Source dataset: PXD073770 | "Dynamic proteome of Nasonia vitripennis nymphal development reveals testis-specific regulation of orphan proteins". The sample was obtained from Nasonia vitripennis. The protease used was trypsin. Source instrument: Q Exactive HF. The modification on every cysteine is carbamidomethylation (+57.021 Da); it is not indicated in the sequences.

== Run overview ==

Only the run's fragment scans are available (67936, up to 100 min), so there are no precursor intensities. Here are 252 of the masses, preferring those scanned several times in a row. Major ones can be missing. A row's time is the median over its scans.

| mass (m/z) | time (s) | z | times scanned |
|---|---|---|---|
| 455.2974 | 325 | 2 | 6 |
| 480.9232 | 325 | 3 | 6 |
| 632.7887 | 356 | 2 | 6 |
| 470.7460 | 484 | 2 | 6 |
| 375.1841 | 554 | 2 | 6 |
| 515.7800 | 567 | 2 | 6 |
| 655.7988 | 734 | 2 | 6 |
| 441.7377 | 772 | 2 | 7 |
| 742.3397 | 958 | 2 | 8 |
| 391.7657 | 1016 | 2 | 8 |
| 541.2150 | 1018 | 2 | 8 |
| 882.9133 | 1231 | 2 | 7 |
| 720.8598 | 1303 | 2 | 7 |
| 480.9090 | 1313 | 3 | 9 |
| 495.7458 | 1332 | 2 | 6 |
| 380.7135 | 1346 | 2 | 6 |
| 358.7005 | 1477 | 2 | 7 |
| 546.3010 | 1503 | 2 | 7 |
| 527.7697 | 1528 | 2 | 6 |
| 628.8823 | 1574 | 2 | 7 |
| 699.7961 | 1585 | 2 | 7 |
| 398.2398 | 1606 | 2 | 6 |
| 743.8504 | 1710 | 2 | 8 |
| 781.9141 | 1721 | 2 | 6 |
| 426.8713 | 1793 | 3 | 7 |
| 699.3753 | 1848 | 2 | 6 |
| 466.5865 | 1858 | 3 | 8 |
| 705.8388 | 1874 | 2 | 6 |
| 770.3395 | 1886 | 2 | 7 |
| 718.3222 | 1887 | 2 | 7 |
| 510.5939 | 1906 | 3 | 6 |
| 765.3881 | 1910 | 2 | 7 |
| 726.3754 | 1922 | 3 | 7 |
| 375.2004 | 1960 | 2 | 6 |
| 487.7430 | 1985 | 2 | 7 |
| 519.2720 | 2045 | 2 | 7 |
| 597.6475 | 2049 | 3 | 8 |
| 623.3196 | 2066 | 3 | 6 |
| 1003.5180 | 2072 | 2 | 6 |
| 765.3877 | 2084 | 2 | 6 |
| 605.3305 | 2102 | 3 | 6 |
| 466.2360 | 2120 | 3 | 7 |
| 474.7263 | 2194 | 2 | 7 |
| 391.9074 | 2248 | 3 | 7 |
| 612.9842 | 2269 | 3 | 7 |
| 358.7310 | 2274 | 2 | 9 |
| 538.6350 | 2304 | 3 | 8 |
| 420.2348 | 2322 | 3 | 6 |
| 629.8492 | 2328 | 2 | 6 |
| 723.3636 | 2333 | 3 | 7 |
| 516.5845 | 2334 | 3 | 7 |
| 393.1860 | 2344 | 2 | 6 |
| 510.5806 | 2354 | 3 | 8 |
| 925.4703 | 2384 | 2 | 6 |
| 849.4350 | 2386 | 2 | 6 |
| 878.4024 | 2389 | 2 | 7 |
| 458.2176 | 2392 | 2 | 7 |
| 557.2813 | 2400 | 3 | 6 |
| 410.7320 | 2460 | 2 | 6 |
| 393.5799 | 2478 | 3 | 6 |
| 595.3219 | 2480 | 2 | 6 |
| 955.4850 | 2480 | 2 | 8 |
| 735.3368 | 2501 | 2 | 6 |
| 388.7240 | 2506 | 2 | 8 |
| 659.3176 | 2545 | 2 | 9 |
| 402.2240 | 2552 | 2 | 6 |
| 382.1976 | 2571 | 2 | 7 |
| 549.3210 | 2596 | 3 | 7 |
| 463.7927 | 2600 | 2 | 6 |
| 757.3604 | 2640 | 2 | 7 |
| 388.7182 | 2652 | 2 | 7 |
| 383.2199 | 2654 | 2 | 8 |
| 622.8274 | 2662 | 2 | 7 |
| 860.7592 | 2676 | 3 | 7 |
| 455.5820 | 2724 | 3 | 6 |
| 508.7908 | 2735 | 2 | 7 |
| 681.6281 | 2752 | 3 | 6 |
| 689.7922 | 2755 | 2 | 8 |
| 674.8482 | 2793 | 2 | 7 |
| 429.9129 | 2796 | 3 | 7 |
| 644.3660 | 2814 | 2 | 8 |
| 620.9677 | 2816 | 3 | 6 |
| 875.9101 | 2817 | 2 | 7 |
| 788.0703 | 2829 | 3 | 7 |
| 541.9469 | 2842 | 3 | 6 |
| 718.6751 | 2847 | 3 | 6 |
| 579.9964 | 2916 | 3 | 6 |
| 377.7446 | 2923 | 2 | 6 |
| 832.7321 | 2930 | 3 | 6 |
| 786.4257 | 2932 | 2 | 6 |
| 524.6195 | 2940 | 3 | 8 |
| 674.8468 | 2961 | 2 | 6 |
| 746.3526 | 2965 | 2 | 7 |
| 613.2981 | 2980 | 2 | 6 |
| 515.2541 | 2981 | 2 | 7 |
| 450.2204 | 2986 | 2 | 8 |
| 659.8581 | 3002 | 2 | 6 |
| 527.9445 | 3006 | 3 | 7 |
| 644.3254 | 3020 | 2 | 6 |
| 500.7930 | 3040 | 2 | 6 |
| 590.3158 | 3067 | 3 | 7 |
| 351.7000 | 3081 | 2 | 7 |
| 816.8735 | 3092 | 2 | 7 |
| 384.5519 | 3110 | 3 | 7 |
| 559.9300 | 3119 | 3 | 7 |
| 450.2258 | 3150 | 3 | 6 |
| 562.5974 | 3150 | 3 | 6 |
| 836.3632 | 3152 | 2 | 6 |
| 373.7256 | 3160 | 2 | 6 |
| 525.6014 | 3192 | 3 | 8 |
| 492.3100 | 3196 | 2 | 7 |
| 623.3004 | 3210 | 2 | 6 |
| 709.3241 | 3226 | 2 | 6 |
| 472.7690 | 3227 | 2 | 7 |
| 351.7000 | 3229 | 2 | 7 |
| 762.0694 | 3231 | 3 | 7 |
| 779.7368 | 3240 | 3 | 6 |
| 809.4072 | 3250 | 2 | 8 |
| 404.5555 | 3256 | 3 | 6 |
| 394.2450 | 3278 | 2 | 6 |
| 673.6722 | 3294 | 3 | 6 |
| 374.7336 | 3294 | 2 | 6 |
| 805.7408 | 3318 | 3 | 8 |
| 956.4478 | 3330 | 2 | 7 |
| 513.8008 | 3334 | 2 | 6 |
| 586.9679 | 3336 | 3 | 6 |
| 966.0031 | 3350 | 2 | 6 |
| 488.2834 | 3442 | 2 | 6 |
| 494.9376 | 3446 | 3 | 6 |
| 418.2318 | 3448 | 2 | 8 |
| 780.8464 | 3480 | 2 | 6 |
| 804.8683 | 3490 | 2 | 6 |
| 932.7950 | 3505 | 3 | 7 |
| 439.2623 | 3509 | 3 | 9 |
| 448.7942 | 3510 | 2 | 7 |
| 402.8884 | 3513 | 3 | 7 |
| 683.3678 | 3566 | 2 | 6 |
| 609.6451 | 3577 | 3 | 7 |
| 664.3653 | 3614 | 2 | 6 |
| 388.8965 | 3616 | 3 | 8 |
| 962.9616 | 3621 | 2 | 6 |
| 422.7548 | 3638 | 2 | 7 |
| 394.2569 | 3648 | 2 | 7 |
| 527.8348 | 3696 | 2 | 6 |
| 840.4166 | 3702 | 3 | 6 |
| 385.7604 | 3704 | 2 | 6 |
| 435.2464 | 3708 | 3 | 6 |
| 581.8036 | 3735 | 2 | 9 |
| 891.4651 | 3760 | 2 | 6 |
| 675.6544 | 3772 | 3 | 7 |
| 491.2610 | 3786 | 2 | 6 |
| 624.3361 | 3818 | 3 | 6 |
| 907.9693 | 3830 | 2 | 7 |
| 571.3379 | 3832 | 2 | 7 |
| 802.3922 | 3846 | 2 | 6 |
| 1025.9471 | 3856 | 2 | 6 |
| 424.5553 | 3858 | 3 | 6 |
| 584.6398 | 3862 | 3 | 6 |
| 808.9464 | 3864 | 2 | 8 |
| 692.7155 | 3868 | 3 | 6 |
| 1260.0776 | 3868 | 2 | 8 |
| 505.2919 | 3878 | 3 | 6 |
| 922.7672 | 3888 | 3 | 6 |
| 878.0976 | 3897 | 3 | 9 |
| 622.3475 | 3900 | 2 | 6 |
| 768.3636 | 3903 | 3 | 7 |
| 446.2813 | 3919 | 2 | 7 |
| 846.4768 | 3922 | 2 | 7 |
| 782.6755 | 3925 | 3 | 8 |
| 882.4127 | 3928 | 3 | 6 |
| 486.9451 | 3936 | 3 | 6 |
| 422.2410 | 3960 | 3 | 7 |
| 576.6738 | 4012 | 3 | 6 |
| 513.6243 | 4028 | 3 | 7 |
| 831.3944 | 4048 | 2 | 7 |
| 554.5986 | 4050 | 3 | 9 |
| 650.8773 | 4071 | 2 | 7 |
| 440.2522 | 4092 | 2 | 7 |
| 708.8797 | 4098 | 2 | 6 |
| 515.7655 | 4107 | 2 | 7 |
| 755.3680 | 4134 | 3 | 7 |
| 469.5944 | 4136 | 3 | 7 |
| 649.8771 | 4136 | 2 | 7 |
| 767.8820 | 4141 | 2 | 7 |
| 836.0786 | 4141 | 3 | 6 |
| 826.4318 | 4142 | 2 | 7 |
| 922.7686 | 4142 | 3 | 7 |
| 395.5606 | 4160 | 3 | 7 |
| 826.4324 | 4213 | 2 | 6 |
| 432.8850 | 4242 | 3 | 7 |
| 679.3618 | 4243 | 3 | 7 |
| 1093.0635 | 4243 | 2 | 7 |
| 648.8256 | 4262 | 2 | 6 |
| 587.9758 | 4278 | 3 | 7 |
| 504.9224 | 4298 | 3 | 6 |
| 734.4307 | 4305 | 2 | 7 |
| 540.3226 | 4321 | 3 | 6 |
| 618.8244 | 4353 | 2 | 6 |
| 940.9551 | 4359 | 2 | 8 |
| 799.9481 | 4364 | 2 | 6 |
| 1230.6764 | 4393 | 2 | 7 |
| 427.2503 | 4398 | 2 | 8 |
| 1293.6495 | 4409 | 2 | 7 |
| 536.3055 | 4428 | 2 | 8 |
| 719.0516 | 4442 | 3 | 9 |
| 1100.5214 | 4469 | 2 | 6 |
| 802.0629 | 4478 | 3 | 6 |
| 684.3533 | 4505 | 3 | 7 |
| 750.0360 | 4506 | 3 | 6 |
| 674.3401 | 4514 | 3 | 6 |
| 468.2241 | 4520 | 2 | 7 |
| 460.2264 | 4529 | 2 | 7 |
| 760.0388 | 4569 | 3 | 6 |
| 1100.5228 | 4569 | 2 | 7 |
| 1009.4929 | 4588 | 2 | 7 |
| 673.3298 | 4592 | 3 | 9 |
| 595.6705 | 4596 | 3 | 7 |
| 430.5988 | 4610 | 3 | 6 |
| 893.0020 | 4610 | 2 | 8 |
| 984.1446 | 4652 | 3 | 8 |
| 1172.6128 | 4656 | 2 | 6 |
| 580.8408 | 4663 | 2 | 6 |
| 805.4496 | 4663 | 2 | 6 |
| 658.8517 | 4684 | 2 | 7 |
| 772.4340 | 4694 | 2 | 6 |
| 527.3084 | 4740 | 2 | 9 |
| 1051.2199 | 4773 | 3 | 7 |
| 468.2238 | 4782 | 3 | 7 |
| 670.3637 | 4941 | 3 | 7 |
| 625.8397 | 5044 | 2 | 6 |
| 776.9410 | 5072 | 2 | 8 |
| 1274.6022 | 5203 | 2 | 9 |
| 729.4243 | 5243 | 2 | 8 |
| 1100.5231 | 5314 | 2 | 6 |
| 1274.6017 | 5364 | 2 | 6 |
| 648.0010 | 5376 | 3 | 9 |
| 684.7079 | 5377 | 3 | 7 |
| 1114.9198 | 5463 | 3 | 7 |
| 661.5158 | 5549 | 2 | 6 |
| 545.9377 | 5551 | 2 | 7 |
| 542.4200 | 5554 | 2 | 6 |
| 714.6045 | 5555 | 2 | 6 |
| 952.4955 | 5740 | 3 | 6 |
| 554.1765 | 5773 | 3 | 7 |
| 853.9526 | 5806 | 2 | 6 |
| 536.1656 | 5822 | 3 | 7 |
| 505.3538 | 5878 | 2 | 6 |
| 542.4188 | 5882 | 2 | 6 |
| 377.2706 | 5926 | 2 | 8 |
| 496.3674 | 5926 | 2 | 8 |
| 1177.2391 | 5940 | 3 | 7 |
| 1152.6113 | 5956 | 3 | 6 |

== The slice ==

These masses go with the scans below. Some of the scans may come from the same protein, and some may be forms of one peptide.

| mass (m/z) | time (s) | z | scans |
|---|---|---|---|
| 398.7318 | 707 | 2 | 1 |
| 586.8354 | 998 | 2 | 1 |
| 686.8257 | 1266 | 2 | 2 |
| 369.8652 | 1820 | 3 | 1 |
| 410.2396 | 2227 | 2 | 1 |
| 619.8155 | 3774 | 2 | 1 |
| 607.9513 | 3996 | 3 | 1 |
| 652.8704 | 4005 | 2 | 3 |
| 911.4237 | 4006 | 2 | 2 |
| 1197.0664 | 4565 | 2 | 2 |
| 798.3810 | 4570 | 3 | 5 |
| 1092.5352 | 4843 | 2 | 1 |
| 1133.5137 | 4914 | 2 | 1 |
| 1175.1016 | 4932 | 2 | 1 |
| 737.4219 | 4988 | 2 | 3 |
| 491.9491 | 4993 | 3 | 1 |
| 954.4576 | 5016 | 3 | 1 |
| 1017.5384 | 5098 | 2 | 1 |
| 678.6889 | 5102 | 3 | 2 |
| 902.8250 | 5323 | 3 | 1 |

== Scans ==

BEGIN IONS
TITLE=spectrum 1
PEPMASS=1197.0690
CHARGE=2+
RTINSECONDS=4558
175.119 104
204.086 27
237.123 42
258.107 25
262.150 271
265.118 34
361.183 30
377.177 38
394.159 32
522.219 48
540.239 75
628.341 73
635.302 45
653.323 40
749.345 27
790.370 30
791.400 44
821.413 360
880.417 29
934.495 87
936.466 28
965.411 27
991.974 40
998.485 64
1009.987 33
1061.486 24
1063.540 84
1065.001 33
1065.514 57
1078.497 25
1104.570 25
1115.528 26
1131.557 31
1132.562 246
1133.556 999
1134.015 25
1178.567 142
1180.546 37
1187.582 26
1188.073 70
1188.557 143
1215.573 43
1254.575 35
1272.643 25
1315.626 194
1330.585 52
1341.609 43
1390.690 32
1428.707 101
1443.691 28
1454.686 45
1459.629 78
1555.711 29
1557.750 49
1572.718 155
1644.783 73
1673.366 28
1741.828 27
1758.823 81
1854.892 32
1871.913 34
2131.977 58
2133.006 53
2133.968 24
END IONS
Labelled peaks:
* 175.119 = y1
* 237.123 = a2
* 258.107 = int EQ
* 262.150 = y2
* 265.118 = b2
* 377.177 = y3
* 394.159 = b3
* 522.219 = b4
* 540.239 = y4
* 635.302 = b5
* 653.323 = y5
* 749.345 = b6
* 821.413 = y7
* 934.495 = y8
* 936.466 = y16 2+
* 965.411 = b8
* 991.974 = y17-NH3 2+
* 1063.540 = y9
* 1065.001 = y18 2+
* 1078.497 = b9
* 1178.567 = y10
* 1188.557 = p-NH3 2+
* 1315.626 = y11
* 1330.585 = b11
* 1428.707 = y12
* 1459.629 = b12
* 1557.750 = y13
* 1572.718 = b13
* 1644.783 = y14
* 1758.823 = y15
* 1854.892 = y16-NH3
* 1871.913 = y16
* 2131.977 = b18
Peptide call: TYEQLNSELHDELPALYDSR
Match confidence: 0.99
Source protein: Endophilin-A (A0A7M7GEB0)

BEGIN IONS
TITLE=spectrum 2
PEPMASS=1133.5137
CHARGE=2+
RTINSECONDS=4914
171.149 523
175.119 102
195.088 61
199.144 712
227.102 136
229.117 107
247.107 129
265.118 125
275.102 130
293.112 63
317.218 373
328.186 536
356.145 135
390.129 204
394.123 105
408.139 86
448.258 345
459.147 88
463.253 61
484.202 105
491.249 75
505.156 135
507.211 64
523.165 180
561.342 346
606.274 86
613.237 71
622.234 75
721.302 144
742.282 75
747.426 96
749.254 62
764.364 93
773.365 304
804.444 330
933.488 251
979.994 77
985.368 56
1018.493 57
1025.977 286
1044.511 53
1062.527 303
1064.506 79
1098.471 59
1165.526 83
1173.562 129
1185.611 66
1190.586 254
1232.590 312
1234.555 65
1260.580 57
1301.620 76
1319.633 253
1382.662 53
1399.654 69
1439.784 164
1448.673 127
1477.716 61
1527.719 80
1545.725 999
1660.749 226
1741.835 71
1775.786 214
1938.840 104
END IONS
Labelled peaks:
* 171.149 = a2
* 199.144 = b2
* 227.102 = int PE
* 229.117 = int VE
* 265.118 = int EY-CO
* 275.102 = int EY-H2O
* 293.112 = int EY
* 317.218 = y3
* 328.186 = b3
* 356.145 = int PEE
* 390.129 = int EYD-H2O
* 394.123 = int YDD
* 408.139 = int EYD
* 448.258 = y4
* 463.253 = a4
* 484.202 = int PEEQ
* 491.249 = b4
* 507.211 = int VEYD
* 523.165 = int EYDD
* 561.342 = y5
* 606.274 = b5
* 721.302 = b6
* 747.426 = y6
* 764.364 = y13-H2O 2+
* 773.365 = y13 2+
* 804.444 = y7
* 933.488 = y8
* 1044.511 = y9-H2O
* 1062.527 = y9
* 1173.562 = y10-NH3
* 1190.586 = y10
* 1301.620 = y11-H2O
* 1319.633 = y11
* 1448.673 = y12
* 1527.719 = y13-H2O
* 1545.725 = y13
* 1660.749 = y14
* 1775.786 = y15
* 1938.840 = y16
Peptide call: VVEYDDPEEQEEGWLMGIK
Match confidence: 0.99
Source protein: Endophilin-A (A0A7M7GEB0)

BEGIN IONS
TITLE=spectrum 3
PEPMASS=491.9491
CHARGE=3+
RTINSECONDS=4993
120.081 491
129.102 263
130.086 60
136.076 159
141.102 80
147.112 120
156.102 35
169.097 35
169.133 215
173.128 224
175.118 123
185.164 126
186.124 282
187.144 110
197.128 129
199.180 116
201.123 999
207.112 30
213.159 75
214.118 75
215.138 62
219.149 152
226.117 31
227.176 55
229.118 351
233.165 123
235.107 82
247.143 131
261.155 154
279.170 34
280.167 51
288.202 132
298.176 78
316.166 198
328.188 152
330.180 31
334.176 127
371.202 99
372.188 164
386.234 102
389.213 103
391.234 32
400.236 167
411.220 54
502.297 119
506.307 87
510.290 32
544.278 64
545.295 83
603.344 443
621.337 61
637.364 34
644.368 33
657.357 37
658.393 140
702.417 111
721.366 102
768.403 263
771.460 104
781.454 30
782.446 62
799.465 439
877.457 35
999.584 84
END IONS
Labelled peaks:
* 120.081 = imm. F
* 129.102 = y1-H2O
* 130.086 = y1-NH3
* 147.112 = y1
* 169.133 = int PV-CO
* 185.164 = int IV-CO
* 187.144 = int TI-CO
* 197.128 = int PV
* 201.123 = a2
* 207.112 = int FS-CO
* 213.159 = int IV
* 215.138 = int TI
* 219.149 = int VF-CO
* 229.118 = b2
* 235.107 = int FS
* 247.143 = int VF
* 261.155 = y2
* 280.167 = int SLP-H2O
* 298.176 = int SLP
* 316.166 = int VFS-H2O
* 328.188 = b3
* 334.176 = int VFS
* 371.202 = y3-H2O
* 372.188 = y3-NH3
* 389.213 = y3
* 391.234 = y7-H2O 2+
* 400.236 = y7 2+
* 502.297 = y4
* 544.278 = b5-H2O
* 603.344 = y5
* 657.357 = b6-H2O
* 702.417 = y6
* 781.454 = y7-H2O
* 782.446 = y7-NH3
* 799.465 = y7
* 999.584 = y9
Peptide call: DIVFSLPVTIQNK
Match confidence: 0.99
Source protein: Malate dehydrogenase (100119291, A0A7M7G6L7)

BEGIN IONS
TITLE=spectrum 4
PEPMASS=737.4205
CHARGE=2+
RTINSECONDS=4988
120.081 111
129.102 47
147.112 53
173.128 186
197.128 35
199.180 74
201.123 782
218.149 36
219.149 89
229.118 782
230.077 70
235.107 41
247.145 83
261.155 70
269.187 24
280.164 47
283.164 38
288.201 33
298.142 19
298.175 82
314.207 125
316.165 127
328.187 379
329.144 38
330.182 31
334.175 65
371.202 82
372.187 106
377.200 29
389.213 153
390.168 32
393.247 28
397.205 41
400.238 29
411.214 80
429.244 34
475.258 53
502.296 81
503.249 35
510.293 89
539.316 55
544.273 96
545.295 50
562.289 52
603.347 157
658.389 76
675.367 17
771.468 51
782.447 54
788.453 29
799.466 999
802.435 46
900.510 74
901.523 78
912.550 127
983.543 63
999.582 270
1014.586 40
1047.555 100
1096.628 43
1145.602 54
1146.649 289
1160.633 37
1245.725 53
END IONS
Same neutral mass as scan 3, in a different charge state and at about the same time. Recurring here: that scan's y1, y2, y3, y4, y5, y7, y7 2+ and y9.
Labelled peaks:
* 120.081 = imm. F
* 129.102 = y1-H2O
* 147.112 = y1
* 197.128 = int PV
* 201.123 = a2
* 219.149 = int VF-CO
* 229.118 = b2
* 235.107 = int FS
* 247.145 = int VF
* 261.155 = y2
* 280.164 = int SLP-H2O
* 298.175 = int SLP
* 316.165 = int VFS-H2O
* 328.187 = b3
* 334.175 = int VFS
* 371.202 = y3-H2O
* 372.187 = y3-NH3
* 389.213 = y3
* 400.238 = y7 2+
* 475.258 = b4
* 502.296 = y4
* 539.316 = int PVTIQ
* 544.273 = b5-H2O
* 562.289 = b5
* 603.347 = y5
* 675.367 = b6
* 782.447 = y7-NH3
* 799.466 = y7
* 912.550 = y8
* 999.582 = y9
* 1146.649 = y10
* 1245.725 = y11
Peptide call: DIVFSLPVTIQNK
Match confidence: 0.99
Source protein: Malate dehydrogenase (100119291, A0A7M7G6L7)
Looks chimeric with: TVLIM[Oxidation]ELINNVAK/2 at m/z 737.42, with y2 218.149, b3 314.207, y6 658.389, y7 771.468, y8 900.510, y9 1047.555, y10 1160.633

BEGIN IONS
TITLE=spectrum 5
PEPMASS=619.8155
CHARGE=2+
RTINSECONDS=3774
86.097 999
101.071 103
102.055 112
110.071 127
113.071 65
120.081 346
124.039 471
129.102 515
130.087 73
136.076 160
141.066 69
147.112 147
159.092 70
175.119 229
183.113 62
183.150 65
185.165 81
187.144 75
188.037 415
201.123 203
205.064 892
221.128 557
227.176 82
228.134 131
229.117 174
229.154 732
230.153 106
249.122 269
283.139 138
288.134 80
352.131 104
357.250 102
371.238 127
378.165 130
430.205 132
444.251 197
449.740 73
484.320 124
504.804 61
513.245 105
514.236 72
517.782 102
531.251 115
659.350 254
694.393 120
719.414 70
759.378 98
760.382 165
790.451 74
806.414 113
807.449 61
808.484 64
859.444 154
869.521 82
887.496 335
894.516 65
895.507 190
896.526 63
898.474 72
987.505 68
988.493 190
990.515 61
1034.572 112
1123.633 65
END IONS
Labelled peaks:
* 86.097 = imm. L/I
* 120.081 = imm. F
* 141.066 = b2-CH4SO
* 205.064 = b2
* 229.154 = y2
* 283.139 = int PAN
* 288.134 = b3-CH4SO
* 352.131 = b3
* 357.250 = y3
* 430.205 = int FPAN
* 444.251 = y8 2+
* 517.782 = y9 2+
* 531.251 = int PANFT
* 659.350 = int PANFTK
* 719.414 = y6
* 790.451 = y7
* 887.496 = y8
* 1034.572 = y9
Peptide call: GM[Oxidation]FPANFTKPL
Match confidence: 0.99
Source protein: Endophilin-A (A0A7M7GEB0)

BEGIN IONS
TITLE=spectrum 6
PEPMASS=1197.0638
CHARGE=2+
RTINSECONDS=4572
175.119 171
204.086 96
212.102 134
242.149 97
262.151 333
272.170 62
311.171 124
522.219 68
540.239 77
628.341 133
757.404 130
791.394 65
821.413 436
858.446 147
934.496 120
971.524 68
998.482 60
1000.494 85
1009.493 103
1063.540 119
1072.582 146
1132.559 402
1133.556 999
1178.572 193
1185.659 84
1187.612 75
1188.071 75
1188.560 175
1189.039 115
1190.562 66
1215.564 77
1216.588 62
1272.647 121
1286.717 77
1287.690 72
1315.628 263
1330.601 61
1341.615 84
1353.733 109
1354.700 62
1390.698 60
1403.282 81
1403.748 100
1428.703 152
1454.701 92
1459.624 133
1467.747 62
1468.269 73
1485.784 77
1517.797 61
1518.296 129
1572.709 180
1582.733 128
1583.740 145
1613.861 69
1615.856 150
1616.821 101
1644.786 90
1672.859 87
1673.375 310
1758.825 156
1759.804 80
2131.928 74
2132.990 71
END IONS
Same precursor as scan 1 and at about the same time. Recurring here: scan 1's y7, y8, y9, y10, y11, y12, y14 and y15.
Labelled peaks:
* 175.119 = y1
* 262.151 = y2
* 522.219 = b4
* 540.239 = y4
* 821.413 = y7
* 934.496 = y8
* 1000.494 = y17 2+
* 1063.540 = y9
* 1178.572 = y10
* 1188.071 = p-H2O 2+
* 1188.560 = p-NH3 2+
* 1215.564 = b10
* 1315.628 = y11
* 1330.601 = b11
* 1428.703 = y12
* 1459.624 = b12
* 1572.709 = b13
* 1644.786 = y14
* 1758.825 = y15
Peptide call: TYEQLNSELHDELPALYDSR
Match confidence: 0.99
Source protein: Endophilin-A (A0A7M7GEB0)

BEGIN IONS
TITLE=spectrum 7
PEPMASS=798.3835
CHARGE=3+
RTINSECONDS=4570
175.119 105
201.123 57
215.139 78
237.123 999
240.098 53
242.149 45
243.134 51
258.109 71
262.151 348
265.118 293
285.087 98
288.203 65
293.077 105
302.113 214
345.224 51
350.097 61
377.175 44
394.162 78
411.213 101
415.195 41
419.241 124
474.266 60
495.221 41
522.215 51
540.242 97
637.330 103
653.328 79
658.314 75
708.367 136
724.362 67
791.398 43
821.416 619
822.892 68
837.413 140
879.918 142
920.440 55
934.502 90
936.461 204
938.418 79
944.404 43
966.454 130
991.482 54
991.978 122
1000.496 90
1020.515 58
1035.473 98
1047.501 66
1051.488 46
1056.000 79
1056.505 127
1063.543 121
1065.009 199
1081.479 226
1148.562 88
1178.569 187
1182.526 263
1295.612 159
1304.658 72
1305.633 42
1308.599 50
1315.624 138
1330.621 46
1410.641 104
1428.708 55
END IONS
Same neutral mass as scan 1, in a different charge state and at about the same time. Shared peaks include that scan's y7, y8, y9, y10, y11, y12, y16 2+ and y18 2+.
Labelled peaks:
* 175.119 = y1
* 215.139 = int EL-CO
* 237.123 = a2
* 240.098 = int EQ-H2O
* 242.149 = int QL
* 243.134 = int EL
* 258.109 = int EQ
* 262.151 = y2
* 265.118 = b2
* 377.175 = y3
* 394.162 = b3
* 411.213 = y7 2+
* 495.221 = int ELHD
* 522.215 = b4
* 540.242 = y4
* 653.328 = y5
* 658.314 = y11 2+
* 724.362 = y6
* 821.416 = y7
* 822.892 = y14 2+
* 879.918 = y15 2+
* 934.502 = y8
* 936.461 = y16 2+
* 991.482 = y17-H2O 2+
* 991.978 = y17-NH3 2+
* 1000.496 = y17 2+
* 1056.000 = y18-H2O 2+
* 1056.505 = y18-NH3 2+
* 1063.543 = y9
* 1065.009 = y18 2+
* 1178.569 = y10
* 1315.624 = y11
* 1428.708 = y12
Peptide call: TYEQLNSELHDELPALYDSR
Match confidence: 0.99
Source protein: Endophilin-A (A0A7M7GEB0)

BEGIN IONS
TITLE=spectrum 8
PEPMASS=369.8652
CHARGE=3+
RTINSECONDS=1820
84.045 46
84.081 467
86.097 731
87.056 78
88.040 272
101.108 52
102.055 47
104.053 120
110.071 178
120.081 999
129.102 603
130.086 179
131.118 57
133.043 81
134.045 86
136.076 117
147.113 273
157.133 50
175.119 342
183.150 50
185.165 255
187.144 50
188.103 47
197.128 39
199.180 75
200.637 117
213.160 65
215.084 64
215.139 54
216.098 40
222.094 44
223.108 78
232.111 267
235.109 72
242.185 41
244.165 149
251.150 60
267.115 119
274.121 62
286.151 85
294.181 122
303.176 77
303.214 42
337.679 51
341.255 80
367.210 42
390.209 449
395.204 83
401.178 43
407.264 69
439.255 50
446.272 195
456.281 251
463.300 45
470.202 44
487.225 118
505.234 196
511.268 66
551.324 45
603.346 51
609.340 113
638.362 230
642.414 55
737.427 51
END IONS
Labelled peaks:
* 84.045 = imm. Q-NH3
* 84.081 = imm. K-NH3
* 86.097 = imm. L/I
* 88.040 = imm. D
* 101.108 = a1
* 120.081 = imm. F
* 175.119 = y1
* 242.185 = b2
* 286.151 = y2-NH3
* 303.176 = y2
* 341.255 = b3
* 390.209 = y3
* 439.255 = b4-NH3
* 456.281 = b4
* 487.225 = y4-H2O
* 505.234 = y4
* 603.346 = b5
Peptide call: KLVDFDSQR
Match confidence: 0.99
Source protein: Endophilin-A (A0A7M7GEB0)

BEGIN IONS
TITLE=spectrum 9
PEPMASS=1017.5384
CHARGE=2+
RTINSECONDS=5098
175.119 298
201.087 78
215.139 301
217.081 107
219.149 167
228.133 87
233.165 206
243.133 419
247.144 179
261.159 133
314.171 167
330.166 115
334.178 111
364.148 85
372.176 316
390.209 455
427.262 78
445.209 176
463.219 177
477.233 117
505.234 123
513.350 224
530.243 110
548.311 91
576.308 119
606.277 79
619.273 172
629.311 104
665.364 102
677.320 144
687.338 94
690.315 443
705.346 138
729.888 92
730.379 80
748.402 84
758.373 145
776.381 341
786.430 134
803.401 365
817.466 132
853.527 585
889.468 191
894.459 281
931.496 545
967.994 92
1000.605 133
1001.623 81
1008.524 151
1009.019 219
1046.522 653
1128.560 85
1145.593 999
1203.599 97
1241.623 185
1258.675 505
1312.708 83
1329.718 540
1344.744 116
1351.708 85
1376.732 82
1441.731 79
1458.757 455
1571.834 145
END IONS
Labelled peaks:
* 175.119 = y1
* 201.087 = int EA
* 215.139 = int EL-CO
* 217.081 = int SE
* 219.149 = a2
* 243.133 = int EL
* 247.144 = b2
* 314.171 = int LEA
* 330.166 = int SEL
* 334.178 = b3
* 364.148 = int FSE
* 372.176 = int ELE
* 390.209 = y3
* 445.209 = b4-H2O
* 463.219 = b4
* 477.233 = int FSEL
* 505.234 = y4
* 548.311 = a5
* 576.308 = b5
* 619.273 = y5
* 665.364 = y12 2+
* 687.338 = b6-H2O
* 690.315 = y6
* 705.346 = b6
* 729.888 = y13 2+
* 758.373 = b7-H2O
* 776.381 = b7
* 786.430 = y14 2+
* 803.401 = y7
* 889.468 = b8
* 894.459 = y16 2+
* 931.496 = y8
* 967.994 = y17 2+
* 1008.524 = p-H2O 2+
* 1009.019 = p-NH3 2+
* 1046.522 = y9
* 1128.560 = y10-NH3
* 1145.593 = y10
* 1258.675 = y11
* 1329.718 = y12
* 1344.744 = b12
* 1441.731 = y13-NH3
* 1458.757 = y13
* 1571.834 = y14
Peptide call: VFSELEAIVDKLANDSQR
Match confidence: 0.90
Source protein: Endophilin-A (A0A7M7GEB0)

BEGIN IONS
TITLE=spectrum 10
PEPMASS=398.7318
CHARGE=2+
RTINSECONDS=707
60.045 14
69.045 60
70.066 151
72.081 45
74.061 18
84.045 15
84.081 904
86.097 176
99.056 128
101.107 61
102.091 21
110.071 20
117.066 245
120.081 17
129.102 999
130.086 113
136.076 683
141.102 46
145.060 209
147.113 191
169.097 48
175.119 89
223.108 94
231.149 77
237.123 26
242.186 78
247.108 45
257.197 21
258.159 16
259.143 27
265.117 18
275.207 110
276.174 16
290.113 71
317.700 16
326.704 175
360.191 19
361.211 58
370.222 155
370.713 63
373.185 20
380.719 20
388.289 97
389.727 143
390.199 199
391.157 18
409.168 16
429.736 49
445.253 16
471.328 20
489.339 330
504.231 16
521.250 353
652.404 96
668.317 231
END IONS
Labelled peaks:
* 60.045 = imm. S
* 74.061 = imm. T
* 84.081 = imm. K-NH3
* 86.097 = imm. L/I
* 101.107 = imm. K
* 117.066 = a2
* 129.102 = y1-H2O
* 130.086 = y1-NH3
* 136.076 = imm. Y
* 145.060 = b2
* 147.113 = y1
* 237.123 = int YT-CO
* 242.186 = int LK
* 247.108 = int YT-H2O
* 257.197 = y2-H2O
* 265.117 = int YT
* 275.207 = y2
* 290.113 = b3-H2O
* 317.700 = y5-H2O 2+
* 326.704 = y5 2+
* 361.211 = y6-H2O 2+
* 370.222 = y6 2+
* 388.289 = y3
* 389.727 = p-H2O 2+
* 391.157 = b4-H2O
* 409.168 = b4
* 471.328 = y4-H2O
* 489.339 = y4
* 652.404 = y5
Peptide call: GSYTLKK
Match confidence: 0.99
Source protein: Endophilin-A (A0A7M7GEB0)

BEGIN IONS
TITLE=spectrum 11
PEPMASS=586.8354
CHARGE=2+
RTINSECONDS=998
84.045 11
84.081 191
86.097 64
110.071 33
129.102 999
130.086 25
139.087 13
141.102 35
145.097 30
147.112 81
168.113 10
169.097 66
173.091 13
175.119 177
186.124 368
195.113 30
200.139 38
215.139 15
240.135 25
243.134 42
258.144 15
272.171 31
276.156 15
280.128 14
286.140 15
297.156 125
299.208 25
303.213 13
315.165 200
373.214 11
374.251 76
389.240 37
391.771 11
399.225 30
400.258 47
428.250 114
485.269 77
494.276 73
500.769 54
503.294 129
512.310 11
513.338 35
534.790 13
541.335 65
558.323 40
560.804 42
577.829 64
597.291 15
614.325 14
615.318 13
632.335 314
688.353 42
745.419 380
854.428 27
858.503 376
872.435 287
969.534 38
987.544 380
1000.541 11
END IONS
Labelled peaks:
* 84.045 = imm. E-H2O
* 84.081 = imm. K-NH3
* 86.097 = imm. L/I
* 168.113 = b2-H2O
* 169.097 = b2-NH3
* 175.119 = y1
* 186.124 = b2
* 200.139 = int AK
* 215.139 = int EL-CO
* 240.135 = int KE-H2O
* 243.134 = int EL
* 258.144 = int KE
* 297.156 = b3-H2O
* 303.213 = y2
* 315.165 = b3
* 373.214 = y6 2+
* 374.251 = y3
* 400.258 = a4
* 428.250 = b4
* 485.269 = y8-H2O 2+
* 494.276 = y8 2+
* 503.294 = y4
* 513.338 = a5
* 541.335 = b5
* 558.323 = y9 2+
* 577.829 = p-H2O 2+
* 614.325 = y5-H2O
* 632.335 = y5
* 745.419 = y6
* 858.503 = y7
* 969.534 = y8-H2O
* 987.544 = y8
Peptide call: GKELLEEAKR
Match confidence: 0.99
Source protein: Endophilin-A (A0A7M7GEB0)

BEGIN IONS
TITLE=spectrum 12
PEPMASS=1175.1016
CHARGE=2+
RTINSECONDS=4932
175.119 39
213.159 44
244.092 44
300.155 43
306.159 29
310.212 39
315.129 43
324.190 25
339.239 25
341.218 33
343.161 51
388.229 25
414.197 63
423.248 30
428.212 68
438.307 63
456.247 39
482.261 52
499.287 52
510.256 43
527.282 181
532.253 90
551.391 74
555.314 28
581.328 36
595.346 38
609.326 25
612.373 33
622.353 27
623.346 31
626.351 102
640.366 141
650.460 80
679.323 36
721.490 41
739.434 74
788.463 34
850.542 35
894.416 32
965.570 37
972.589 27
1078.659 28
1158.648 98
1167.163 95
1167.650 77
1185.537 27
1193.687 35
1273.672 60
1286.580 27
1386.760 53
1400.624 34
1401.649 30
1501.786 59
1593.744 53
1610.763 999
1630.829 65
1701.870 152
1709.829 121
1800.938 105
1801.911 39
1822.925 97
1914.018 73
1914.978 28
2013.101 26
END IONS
Labelled peaks:
* 175.119 = y1
* 213.159 = int VL
* 244.092 = int DQ
* 300.155 = b3
* 306.159 = y2
* 310.212 = int LVP
* 315.129 = int ADQ
* 341.218 = int QVL
* 343.161 = int DQV
* 414.197 = int ADQV
* 428.212 = b4
* 456.247 = int DQVL
* 499.287 = a5
* 510.256 = b5-NH3
* 527.282 = b5
* 532.253 = y4
* 612.373 = a6
* 622.353 = b6-H2O
* 640.366 = b6
* 679.323 = y5
* 739.434 = b7
* 894.416 = y7
* 1185.537 = y9
* 1286.580 = y10
* 1400.624 = y11
* 1593.744 = y13-NH3
* 1610.763 = y13
* 1709.829 = y14
* 1822.925 = y15
* 1914.978 = b17
Peptide call: LADQVLVPLNTYQSQFPEMR
Match confidence: 0.99
Source protein: Endophilin-A (A0A7M7GEB0)

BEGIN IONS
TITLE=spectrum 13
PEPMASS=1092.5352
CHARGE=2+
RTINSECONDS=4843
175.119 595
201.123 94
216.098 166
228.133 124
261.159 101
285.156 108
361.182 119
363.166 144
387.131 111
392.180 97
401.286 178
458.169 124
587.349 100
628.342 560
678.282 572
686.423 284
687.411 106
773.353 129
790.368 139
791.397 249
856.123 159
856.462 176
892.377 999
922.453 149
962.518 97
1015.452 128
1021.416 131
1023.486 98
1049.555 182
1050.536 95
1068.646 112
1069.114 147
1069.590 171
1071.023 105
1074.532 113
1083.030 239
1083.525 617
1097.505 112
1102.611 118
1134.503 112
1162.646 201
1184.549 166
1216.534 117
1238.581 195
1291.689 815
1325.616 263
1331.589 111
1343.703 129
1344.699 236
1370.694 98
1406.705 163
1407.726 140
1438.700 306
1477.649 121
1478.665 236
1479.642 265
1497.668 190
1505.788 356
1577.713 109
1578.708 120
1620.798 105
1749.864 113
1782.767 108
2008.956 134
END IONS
Labelled peaks:
* 175.119 = y1
* 201.123 = int LS
* 401.286 = y3
* 587.349 = y5
* 678.282 = b5
* 686.423 = y6
* 892.377 = b7
* 962.518 = y8
* 1021.416 = b8
* 1049.555 = y9
* 1083.030 = p-H2O 2+
* 1083.525 = p-NH3 2+
* 1134.503 = b9
* 1162.646 = y10
* 1291.689 = y11
* 1406.705 = y12
* 1479.642 = b12-H2O
* 1497.668 = b12
* 1505.788 = y13
* 1578.708 = b13-H2O
* 1620.798 = y14
* 1749.864 = y15
* 1782.767 = b15
* 2008.956 = b17
Peptide call: YNREDVDELSFEVGEIIR picked at isotope +1
Match confidence: 0.99
Source protein: Endophilin-A (A0A7M7GEB0)

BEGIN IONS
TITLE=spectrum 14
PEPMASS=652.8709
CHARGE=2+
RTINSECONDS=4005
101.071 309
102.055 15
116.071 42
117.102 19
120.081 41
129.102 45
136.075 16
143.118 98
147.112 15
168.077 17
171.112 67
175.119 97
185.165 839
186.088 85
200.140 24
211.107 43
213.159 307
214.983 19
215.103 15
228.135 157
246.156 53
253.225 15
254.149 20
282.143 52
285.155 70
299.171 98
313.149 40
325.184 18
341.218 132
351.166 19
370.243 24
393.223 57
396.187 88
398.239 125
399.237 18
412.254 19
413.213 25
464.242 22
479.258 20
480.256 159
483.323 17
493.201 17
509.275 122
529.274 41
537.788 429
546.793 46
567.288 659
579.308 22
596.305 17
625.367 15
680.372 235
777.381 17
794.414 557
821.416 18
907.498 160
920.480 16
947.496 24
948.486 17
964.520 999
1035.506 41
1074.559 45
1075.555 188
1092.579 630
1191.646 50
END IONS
Labelled peaks:
* 101.071 = imm. Q
* 120.081 = imm. F
* 143.118 = int GL-CO
* 171.112 = int GL
* 175.119 = y1
* 185.165 = a2
* 186.088 = int QG
* 200.140 = int VQ-CO
* 213.159 = b2
* 228.135 = int VQ
* 246.156 = y2
* 285.155 = int VQG
* 299.171 = int QGL
* 341.218 = b3
* 370.243 = a4
* 393.223 = y3
* 398.239 = b4
* 413.213 = int QGLN
* 480.256 = y4
* 537.788 = y10-H2O 2+
* 546.793 = y10 2+
* 567.288 = y5
* 625.367 = b6
* 680.372 = y6
* 777.381 = y7-NH3
* 794.414 = y7
* 907.498 = y8
* 947.496 = y9-NH3
* 964.520 = y9
* 1074.559 = y10-H2O
* 1075.555 = y10-NH3
* 1092.579 = y10
* 1191.646 = y11
Peptide call: IVQGLNISSFAR
Match confidence: 0.99
Source protein: Malate dehydrogenase (100119291, A0A7M7G6L7)

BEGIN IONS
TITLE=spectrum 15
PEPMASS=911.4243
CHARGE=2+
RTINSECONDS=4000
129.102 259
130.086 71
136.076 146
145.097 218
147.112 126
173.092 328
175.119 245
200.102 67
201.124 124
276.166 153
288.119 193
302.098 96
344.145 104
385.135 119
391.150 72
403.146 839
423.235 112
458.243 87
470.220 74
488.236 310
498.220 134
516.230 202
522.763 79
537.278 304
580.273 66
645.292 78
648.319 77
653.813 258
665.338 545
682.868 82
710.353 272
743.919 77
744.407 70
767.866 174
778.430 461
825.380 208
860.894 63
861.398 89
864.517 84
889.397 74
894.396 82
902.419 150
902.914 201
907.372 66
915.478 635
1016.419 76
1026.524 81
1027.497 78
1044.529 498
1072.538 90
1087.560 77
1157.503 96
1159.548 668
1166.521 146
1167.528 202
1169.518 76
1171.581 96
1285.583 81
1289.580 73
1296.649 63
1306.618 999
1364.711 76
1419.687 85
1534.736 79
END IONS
Labelled peaks:
* 145.097 = a2
* 173.092 = b2
* 175.119 = y1
* 276.166 = y2
* 288.119 = b3
* 302.098 = int ADD
* 344.145 = int DDI
* 385.135 = b4-H2O
* 403.146 = b4
* 423.235 = y3
* 458.243 = y7 2+
* 488.236 = a5
* 498.220 = b5-H2O
* 516.230 = b5
* 522.763 = y8 2+
* 537.278 = y4
* 580.273 = y9 2+
* 645.292 = b6-H2O
* 653.813 = y10 2+
* 665.338 = y5
* 710.353 = y11 2+
* 767.866 = y12 2+
* 825.380 = y13 2+
* 860.894 = y14 2+
* 861.398 = y14 2+ M+1
* 902.419 = p-H2O 2+
* 902.914 = p-NH3 2+
* 907.372 = b8
* 915.478 = y7
* 1027.497 = y8-NH3
* 1044.529 = y8
* 1157.503 = b10
* 1159.548 = y9
* 1289.580 = y10-NH3
* 1306.618 = y10
* 1534.736 = y12
Peptide call: TADDIFDEHLQNFTR
Match confidence: 0.99
Source protein: Endophilin-A (A0A7M7GEB0)

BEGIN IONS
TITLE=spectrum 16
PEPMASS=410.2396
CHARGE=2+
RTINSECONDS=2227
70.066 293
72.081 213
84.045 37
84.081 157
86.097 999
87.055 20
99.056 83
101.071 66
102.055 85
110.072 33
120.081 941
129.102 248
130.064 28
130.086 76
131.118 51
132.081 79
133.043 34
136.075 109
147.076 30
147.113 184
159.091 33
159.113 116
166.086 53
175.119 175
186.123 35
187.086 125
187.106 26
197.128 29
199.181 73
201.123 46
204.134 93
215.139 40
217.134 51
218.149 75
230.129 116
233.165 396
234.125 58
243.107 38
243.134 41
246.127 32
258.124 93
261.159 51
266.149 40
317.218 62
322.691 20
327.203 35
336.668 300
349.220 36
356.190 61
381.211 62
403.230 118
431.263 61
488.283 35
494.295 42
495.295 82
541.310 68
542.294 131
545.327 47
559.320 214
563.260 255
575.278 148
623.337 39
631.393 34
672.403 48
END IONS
Labelled peaks:
* 84.045 = imm. Q-NH3
* 84.081 = imm. K-NH3
* 86.097 = imm. L/I
* 87.055 = imm. N
* 101.071 = imm. Q
* 120.081 = imm. F
* 129.102 = y1-H2O
* 130.086 = y1-NH3
* 147.113 = y1
* 186.123 = y2-H2O
* 187.106 = y2-NH3
* 204.134 = y2
* 233.165 = a2
* 243.107 = int QN
* 261.159 = b2
* 317.218 = y3
* 356.190 = int LQN
* 431.263 = y4
* 542.294 = y5-NH3
* 559.320 = y5
* 672.403 = y6
Peptide call: FLQNLGK
Match confidence: 0.99
Source protein: Endophilin-A (A0A7M7GEB0)
Looks chimeric with: KTPPAIELYAK/3 at m/z 410.91, with y2 218.149, b3 327.203, y3 381.211, y4 494.295, b5 495.295, y5 623.337

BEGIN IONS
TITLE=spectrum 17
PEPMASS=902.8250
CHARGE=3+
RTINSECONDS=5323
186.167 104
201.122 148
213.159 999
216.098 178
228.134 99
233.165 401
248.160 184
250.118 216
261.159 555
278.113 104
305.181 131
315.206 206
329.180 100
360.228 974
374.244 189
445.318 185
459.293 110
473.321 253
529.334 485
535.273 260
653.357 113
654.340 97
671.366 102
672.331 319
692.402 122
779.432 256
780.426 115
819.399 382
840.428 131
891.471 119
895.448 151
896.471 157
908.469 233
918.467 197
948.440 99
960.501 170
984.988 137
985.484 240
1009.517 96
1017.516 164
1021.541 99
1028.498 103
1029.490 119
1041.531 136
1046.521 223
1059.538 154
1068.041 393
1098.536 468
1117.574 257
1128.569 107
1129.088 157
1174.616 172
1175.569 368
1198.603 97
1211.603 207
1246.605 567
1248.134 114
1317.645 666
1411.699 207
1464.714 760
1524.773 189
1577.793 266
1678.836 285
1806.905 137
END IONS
Labelled peaks:
* 201.122 = y2-NH3
* 213.159 = b2
* 216.098 = int TN
* 228.134 = int NL
* 233.165 = int LF-CO
* 261.159 = int LF
* 305.181 = y3
* 329.180 = int TNL
* 360.228 = b3
* 374.244 = int LFL
* 535.273 = y5
* 672.331 = y6
* 819.399 = y7
* 895.448 = y16-NH3 2+
* 918.467 = y8
* 960.501 = y17 2+
* 1017.516 = y18 2+
* 1029.490 = y9-NH3
* 1046.521 = y9
* 1059.538 = y19-NH3 2+
* 1068.041 = y19 2+
* 1117.574 = y20 2+
* 1175.569 = y10
* 1246.605 = y11
* 1317.645 = y12
* 1464.714 = y13
* 1577.793 = y14
* 1678.836 = y15
* 1806.905 = y16
Peptide call: VLFLVTNLQTLFAAEQVFHTESAK
Match confidence: 0.99
Source protein: Endophilin-A (A0A7M7GEB0)

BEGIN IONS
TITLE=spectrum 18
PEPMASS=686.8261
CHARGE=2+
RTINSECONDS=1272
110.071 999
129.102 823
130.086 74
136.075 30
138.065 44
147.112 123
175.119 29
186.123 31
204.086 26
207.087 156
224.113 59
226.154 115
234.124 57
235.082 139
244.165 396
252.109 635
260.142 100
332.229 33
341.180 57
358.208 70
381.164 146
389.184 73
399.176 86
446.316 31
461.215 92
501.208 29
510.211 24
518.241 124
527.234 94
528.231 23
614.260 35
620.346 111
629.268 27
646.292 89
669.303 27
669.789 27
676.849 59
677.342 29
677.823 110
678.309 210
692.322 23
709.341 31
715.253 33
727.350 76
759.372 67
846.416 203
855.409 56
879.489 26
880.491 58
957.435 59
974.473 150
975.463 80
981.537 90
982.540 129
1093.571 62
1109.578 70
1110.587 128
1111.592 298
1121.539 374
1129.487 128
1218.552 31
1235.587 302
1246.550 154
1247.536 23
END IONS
Labelled peaks:
* 110.071 = imm. H
* 129.102 = y1-H2O
* 130.086 = y1-NH3
* 147.112 = y1
* 224.113 = a2
* 226.154 = y2-H2O
* 235.082 = b2-NH3
* 244.165 = y2
* 252.109 = b2
* 341.180 = y3-NH3
* 358.208 = y3
* 381.164 = b3-H2O
* 399.176 = b3
* 501.208 = y4-NH3
* 510.211 = b4-NH3
* 518.241 = y4
* 527.234 = b4
* 614.260 = b5
* 629.268 = y5-NH3
* 646.292 = y5
* 677.823 = p-H2O 2+
* 678.309 = p-NH3 2+
* 709.341 = b6-H2O
* 727.350 = b6
* 759.372 = y6
* 846.416 = y7
* 855.409 = b7
* 957.435 = y8-NH3
* 974.473 = y8
* 1121.539 = y9
* 1129.487 = b9
* 1218.552 = y10-NH3
* 1235.587 = y10
Peptide call: HNFQSLQCNPK
Match confidence: 0.99
Source protein: Endophilin-A (A0A7M7GEB0)

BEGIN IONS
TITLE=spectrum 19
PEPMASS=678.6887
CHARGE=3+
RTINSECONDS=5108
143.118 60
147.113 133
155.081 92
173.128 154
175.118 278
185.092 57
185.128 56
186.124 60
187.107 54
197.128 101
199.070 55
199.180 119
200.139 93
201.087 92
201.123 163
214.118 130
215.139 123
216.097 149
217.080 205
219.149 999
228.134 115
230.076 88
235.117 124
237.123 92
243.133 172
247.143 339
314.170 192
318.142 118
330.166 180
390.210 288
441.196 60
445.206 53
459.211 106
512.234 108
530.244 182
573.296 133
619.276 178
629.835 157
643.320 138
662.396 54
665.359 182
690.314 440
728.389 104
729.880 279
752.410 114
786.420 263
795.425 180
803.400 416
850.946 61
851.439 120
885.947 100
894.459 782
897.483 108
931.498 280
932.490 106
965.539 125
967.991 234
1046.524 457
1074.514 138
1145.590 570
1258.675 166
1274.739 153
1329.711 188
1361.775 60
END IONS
The same neutral mass as scan 9, at another charge and at about the same time. Recurring here: scan 9's y10, y11, y12, y12 2+, y13 2+, y14 2+, y16 2+ and y17 2+.
Labelled peaks:
* 175.118 = y1
* 185.128 = int AI
* 199.070 = int SE-H2O
* 201.087 = int EA
* 215.139 = int EL-CO
* 216.097 = int SQ
* 217.080 = int SE
* 219.149 = a2
* 230.076 = int ND
* 243.133 = int EL
* 247.143 = b2
* 314.170 = int LEA
* 330.166 = int SEL
* 390.210 = y3
* 445.206 = b4-H2O
* 459.211 = int SELE
* 573.296 = y10 2+
* 619.276 = y5
* 629.835 = y11 2+
* 665.359 = y12 2+
* 690.314 = y6
* 729.880 = y13 2+
* 786.420 = y14 2+
* 803.400 = y7
* 850.946 = y15 2+
* 885.947 = y16-NH3 2+
* 894.459 = y16 2+
* 931.498 = y8
* 967.991 = y17 2+
* 1046.524 = y9
* 1145.590 = y10
* 1258.675 = y11
* 1329.711 = y12
Peptide call: VFSELEAIVDKLANDSQR
Match confidence: 0.99
Source protein: Endophilin-A (A0A7M7GEB0)

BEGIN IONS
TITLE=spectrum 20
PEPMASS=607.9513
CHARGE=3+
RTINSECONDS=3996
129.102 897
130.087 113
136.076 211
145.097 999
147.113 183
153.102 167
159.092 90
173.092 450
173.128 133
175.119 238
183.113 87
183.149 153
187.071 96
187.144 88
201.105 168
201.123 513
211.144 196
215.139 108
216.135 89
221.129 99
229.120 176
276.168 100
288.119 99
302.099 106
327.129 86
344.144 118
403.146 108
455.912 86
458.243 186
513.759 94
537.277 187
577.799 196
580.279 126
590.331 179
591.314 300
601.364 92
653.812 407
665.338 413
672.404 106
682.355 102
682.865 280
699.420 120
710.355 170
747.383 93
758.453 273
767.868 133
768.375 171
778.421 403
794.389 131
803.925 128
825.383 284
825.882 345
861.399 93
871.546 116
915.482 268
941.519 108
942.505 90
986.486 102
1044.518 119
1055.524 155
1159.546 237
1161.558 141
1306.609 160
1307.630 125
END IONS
Same neutral mass as scan 15, in a different charge state and at about the same time. Shared peaks include that scan's y8, y9, y9 2+, y10, y10 2+, y11 2+, y12 2+ and y13 2+.
Labelled peaks:
* 145.097 = a2
* 173.092 = b2
* 175.119 = y1
* 187.071 = int AD
* 201.123 = int DI-CO
* 229.120 = int DI
* 276.168 = y2
* 288.119 = b3
* 302.099 = int ADD
* 344.144 = int DDI
* 403.146 = b4
* 458.243 = y7 2+
* 513.759 = y8-H2O 2+
* 537.277 = y4
* 580.279 = y9 2+
* 653.812 = y10 2+
* 665.338 = y5
* 710.355 = y11 2+
* 767.868 = y12 2+
* 768.375 = y12 2+ M+1
* 778.421 = y6
* 825.383 = y13 2+
* 825.882 = y13 2+ M+1
* 915.482 = y7
* 1044.518 = y8
* 1159.546 = y9
* 1306.609 = y10
Peptide call: TADDIFDEHLQNFTR
Match confidence: 0.99
Source protein: Endophilin-A (A0A7M7GEB0)

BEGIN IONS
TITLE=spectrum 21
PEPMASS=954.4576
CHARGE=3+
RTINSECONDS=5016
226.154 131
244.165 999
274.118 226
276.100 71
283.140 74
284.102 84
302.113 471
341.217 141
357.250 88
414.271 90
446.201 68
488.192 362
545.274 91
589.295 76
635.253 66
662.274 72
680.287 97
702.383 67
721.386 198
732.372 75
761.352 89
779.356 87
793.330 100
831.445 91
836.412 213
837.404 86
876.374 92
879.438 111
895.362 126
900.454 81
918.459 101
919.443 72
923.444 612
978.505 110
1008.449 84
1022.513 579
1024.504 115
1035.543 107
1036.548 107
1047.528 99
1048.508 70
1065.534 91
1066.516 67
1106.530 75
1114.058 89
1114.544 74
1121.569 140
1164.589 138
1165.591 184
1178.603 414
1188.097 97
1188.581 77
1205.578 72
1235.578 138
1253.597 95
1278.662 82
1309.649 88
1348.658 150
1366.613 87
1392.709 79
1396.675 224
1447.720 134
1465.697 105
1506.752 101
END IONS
Labelled peaks:
* 226.154 = y2-H2O
* 244.165 = y2
* 274.118 = a2
* 276.100 = int SMG
* 283.140 = int PGQ
* 284.102 = b2-H2O
* 302.113 = b2
* 357.250 = y3
* 414.271 = y4
* 446.201 = int PGQY
* 488.192 = b3
* 545.274 = int PGQYV
* 721.386 = y7
* 793.330 = b6
* 836.412 = y8
* 923.444 = y9
* 1022.513 = y10
* 1114.058 = y22 2+
* 1178.603 = y12
* 1309.649 = y13
* 1366.613 = b11
* 1396.675 = y14
* 1465.697 = b12
Peptide call: DWWFGTKPGQYVSMGVVSDGSYGIPK
Match confidence: 0.99
Source protein: Malate dehydrogenase (100119291, A0A7M7G6L7)

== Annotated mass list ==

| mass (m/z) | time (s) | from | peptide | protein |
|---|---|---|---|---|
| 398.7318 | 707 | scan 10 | GSYTLKK | Endophilin-A (A0A7M7GEB0) |
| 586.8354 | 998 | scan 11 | GKELLEEAKR | Endophilin-A (A0A7M7GEB0) |
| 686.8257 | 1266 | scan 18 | HNFQSLQCNPK | Endophilin-A (A0A7M7GEB0) |
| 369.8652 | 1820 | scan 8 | KLVDFDSQR | Endophilin-A (A0A7M7GEB0) |
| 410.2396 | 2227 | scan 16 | FLQNLGK | Endophilin-A (A0A7M7GEB0) |
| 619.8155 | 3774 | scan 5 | GM[Oxidation]FPANFTKPL | Endophilin-A (A0A7M7GEB0) |
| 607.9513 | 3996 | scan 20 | TADDIFDEHLQNFTR | Endophilin-A (A0A7M7GEB0) |
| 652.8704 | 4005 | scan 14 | IVQGLNISSFAR | Malate dehydrogenase (A0A7M7G6L7) |
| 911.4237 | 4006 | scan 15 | TADDIFDEHLQNFTR | Endophilin-A (A0A7M7GEB0) |
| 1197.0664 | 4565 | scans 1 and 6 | TYEQLNSELHDELPALYDSR | Endophilin-A (A0A7M7GEB0) |
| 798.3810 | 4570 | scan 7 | TYEQLNSELHDELPALYDSR | Endophilin-A (A0A7M7GEB0) |
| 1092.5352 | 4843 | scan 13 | YNREDVDELSFEVGEIIR picked at isotope +1 | Endophilin-A (A0A7M7GEB0) |
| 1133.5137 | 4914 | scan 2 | VVEYDDPEEQEEGWLMGIK | Endophilin-A (A0A7M7GEB0) |
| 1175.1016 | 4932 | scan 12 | LADQVLVPLNTYQSQFPEMR | Endophilin-A (A0A7M7GEB0) |
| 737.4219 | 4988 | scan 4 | DIVFSLPVTIQNK | Malate dehydrogenase (A0A7M7G6L7) |
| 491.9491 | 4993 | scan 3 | DIVFSLPVTIQNK | Malate dehydrogenase (A0A7M7G6L7) |
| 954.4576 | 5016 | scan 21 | DWWFGTKPGQYVSMGVVSDGSYGIPK | Malate dehydrogenase (A0A7M7G6L7) |
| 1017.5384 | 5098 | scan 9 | VFSELEAIVDKLANDSQR | Endophilin-A (A0A7M7GEB0) |
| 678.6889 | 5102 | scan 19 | VFSELEAIVDKLANDSQR | Endophilin-A (A0A7M7GEB0) |
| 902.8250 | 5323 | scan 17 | VLFLVTNLQTLFAAEQVFHTESAK | Endophilin-A (A0A7M7GEB0) |

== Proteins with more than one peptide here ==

- Scans 1, 2, 5, 6, 7, 8, 9, 10, 11, 12, 13, 15, 16, 17, 18, 19 and 20: 13 peptides of Endophilin-A (A0A7M7GEB0). These scans cover residues 24-30, 34-48, 113-132, 141-160, 170-248, 380-416 and 423-433 of its 433 residues.
- Scans 3, 4, 14 and 21: 3 peptides of Malate dehydrogenase (100119291, A0A7M7G6L7). These scans cover residues 256-294 and 298-309 of its 332 residues.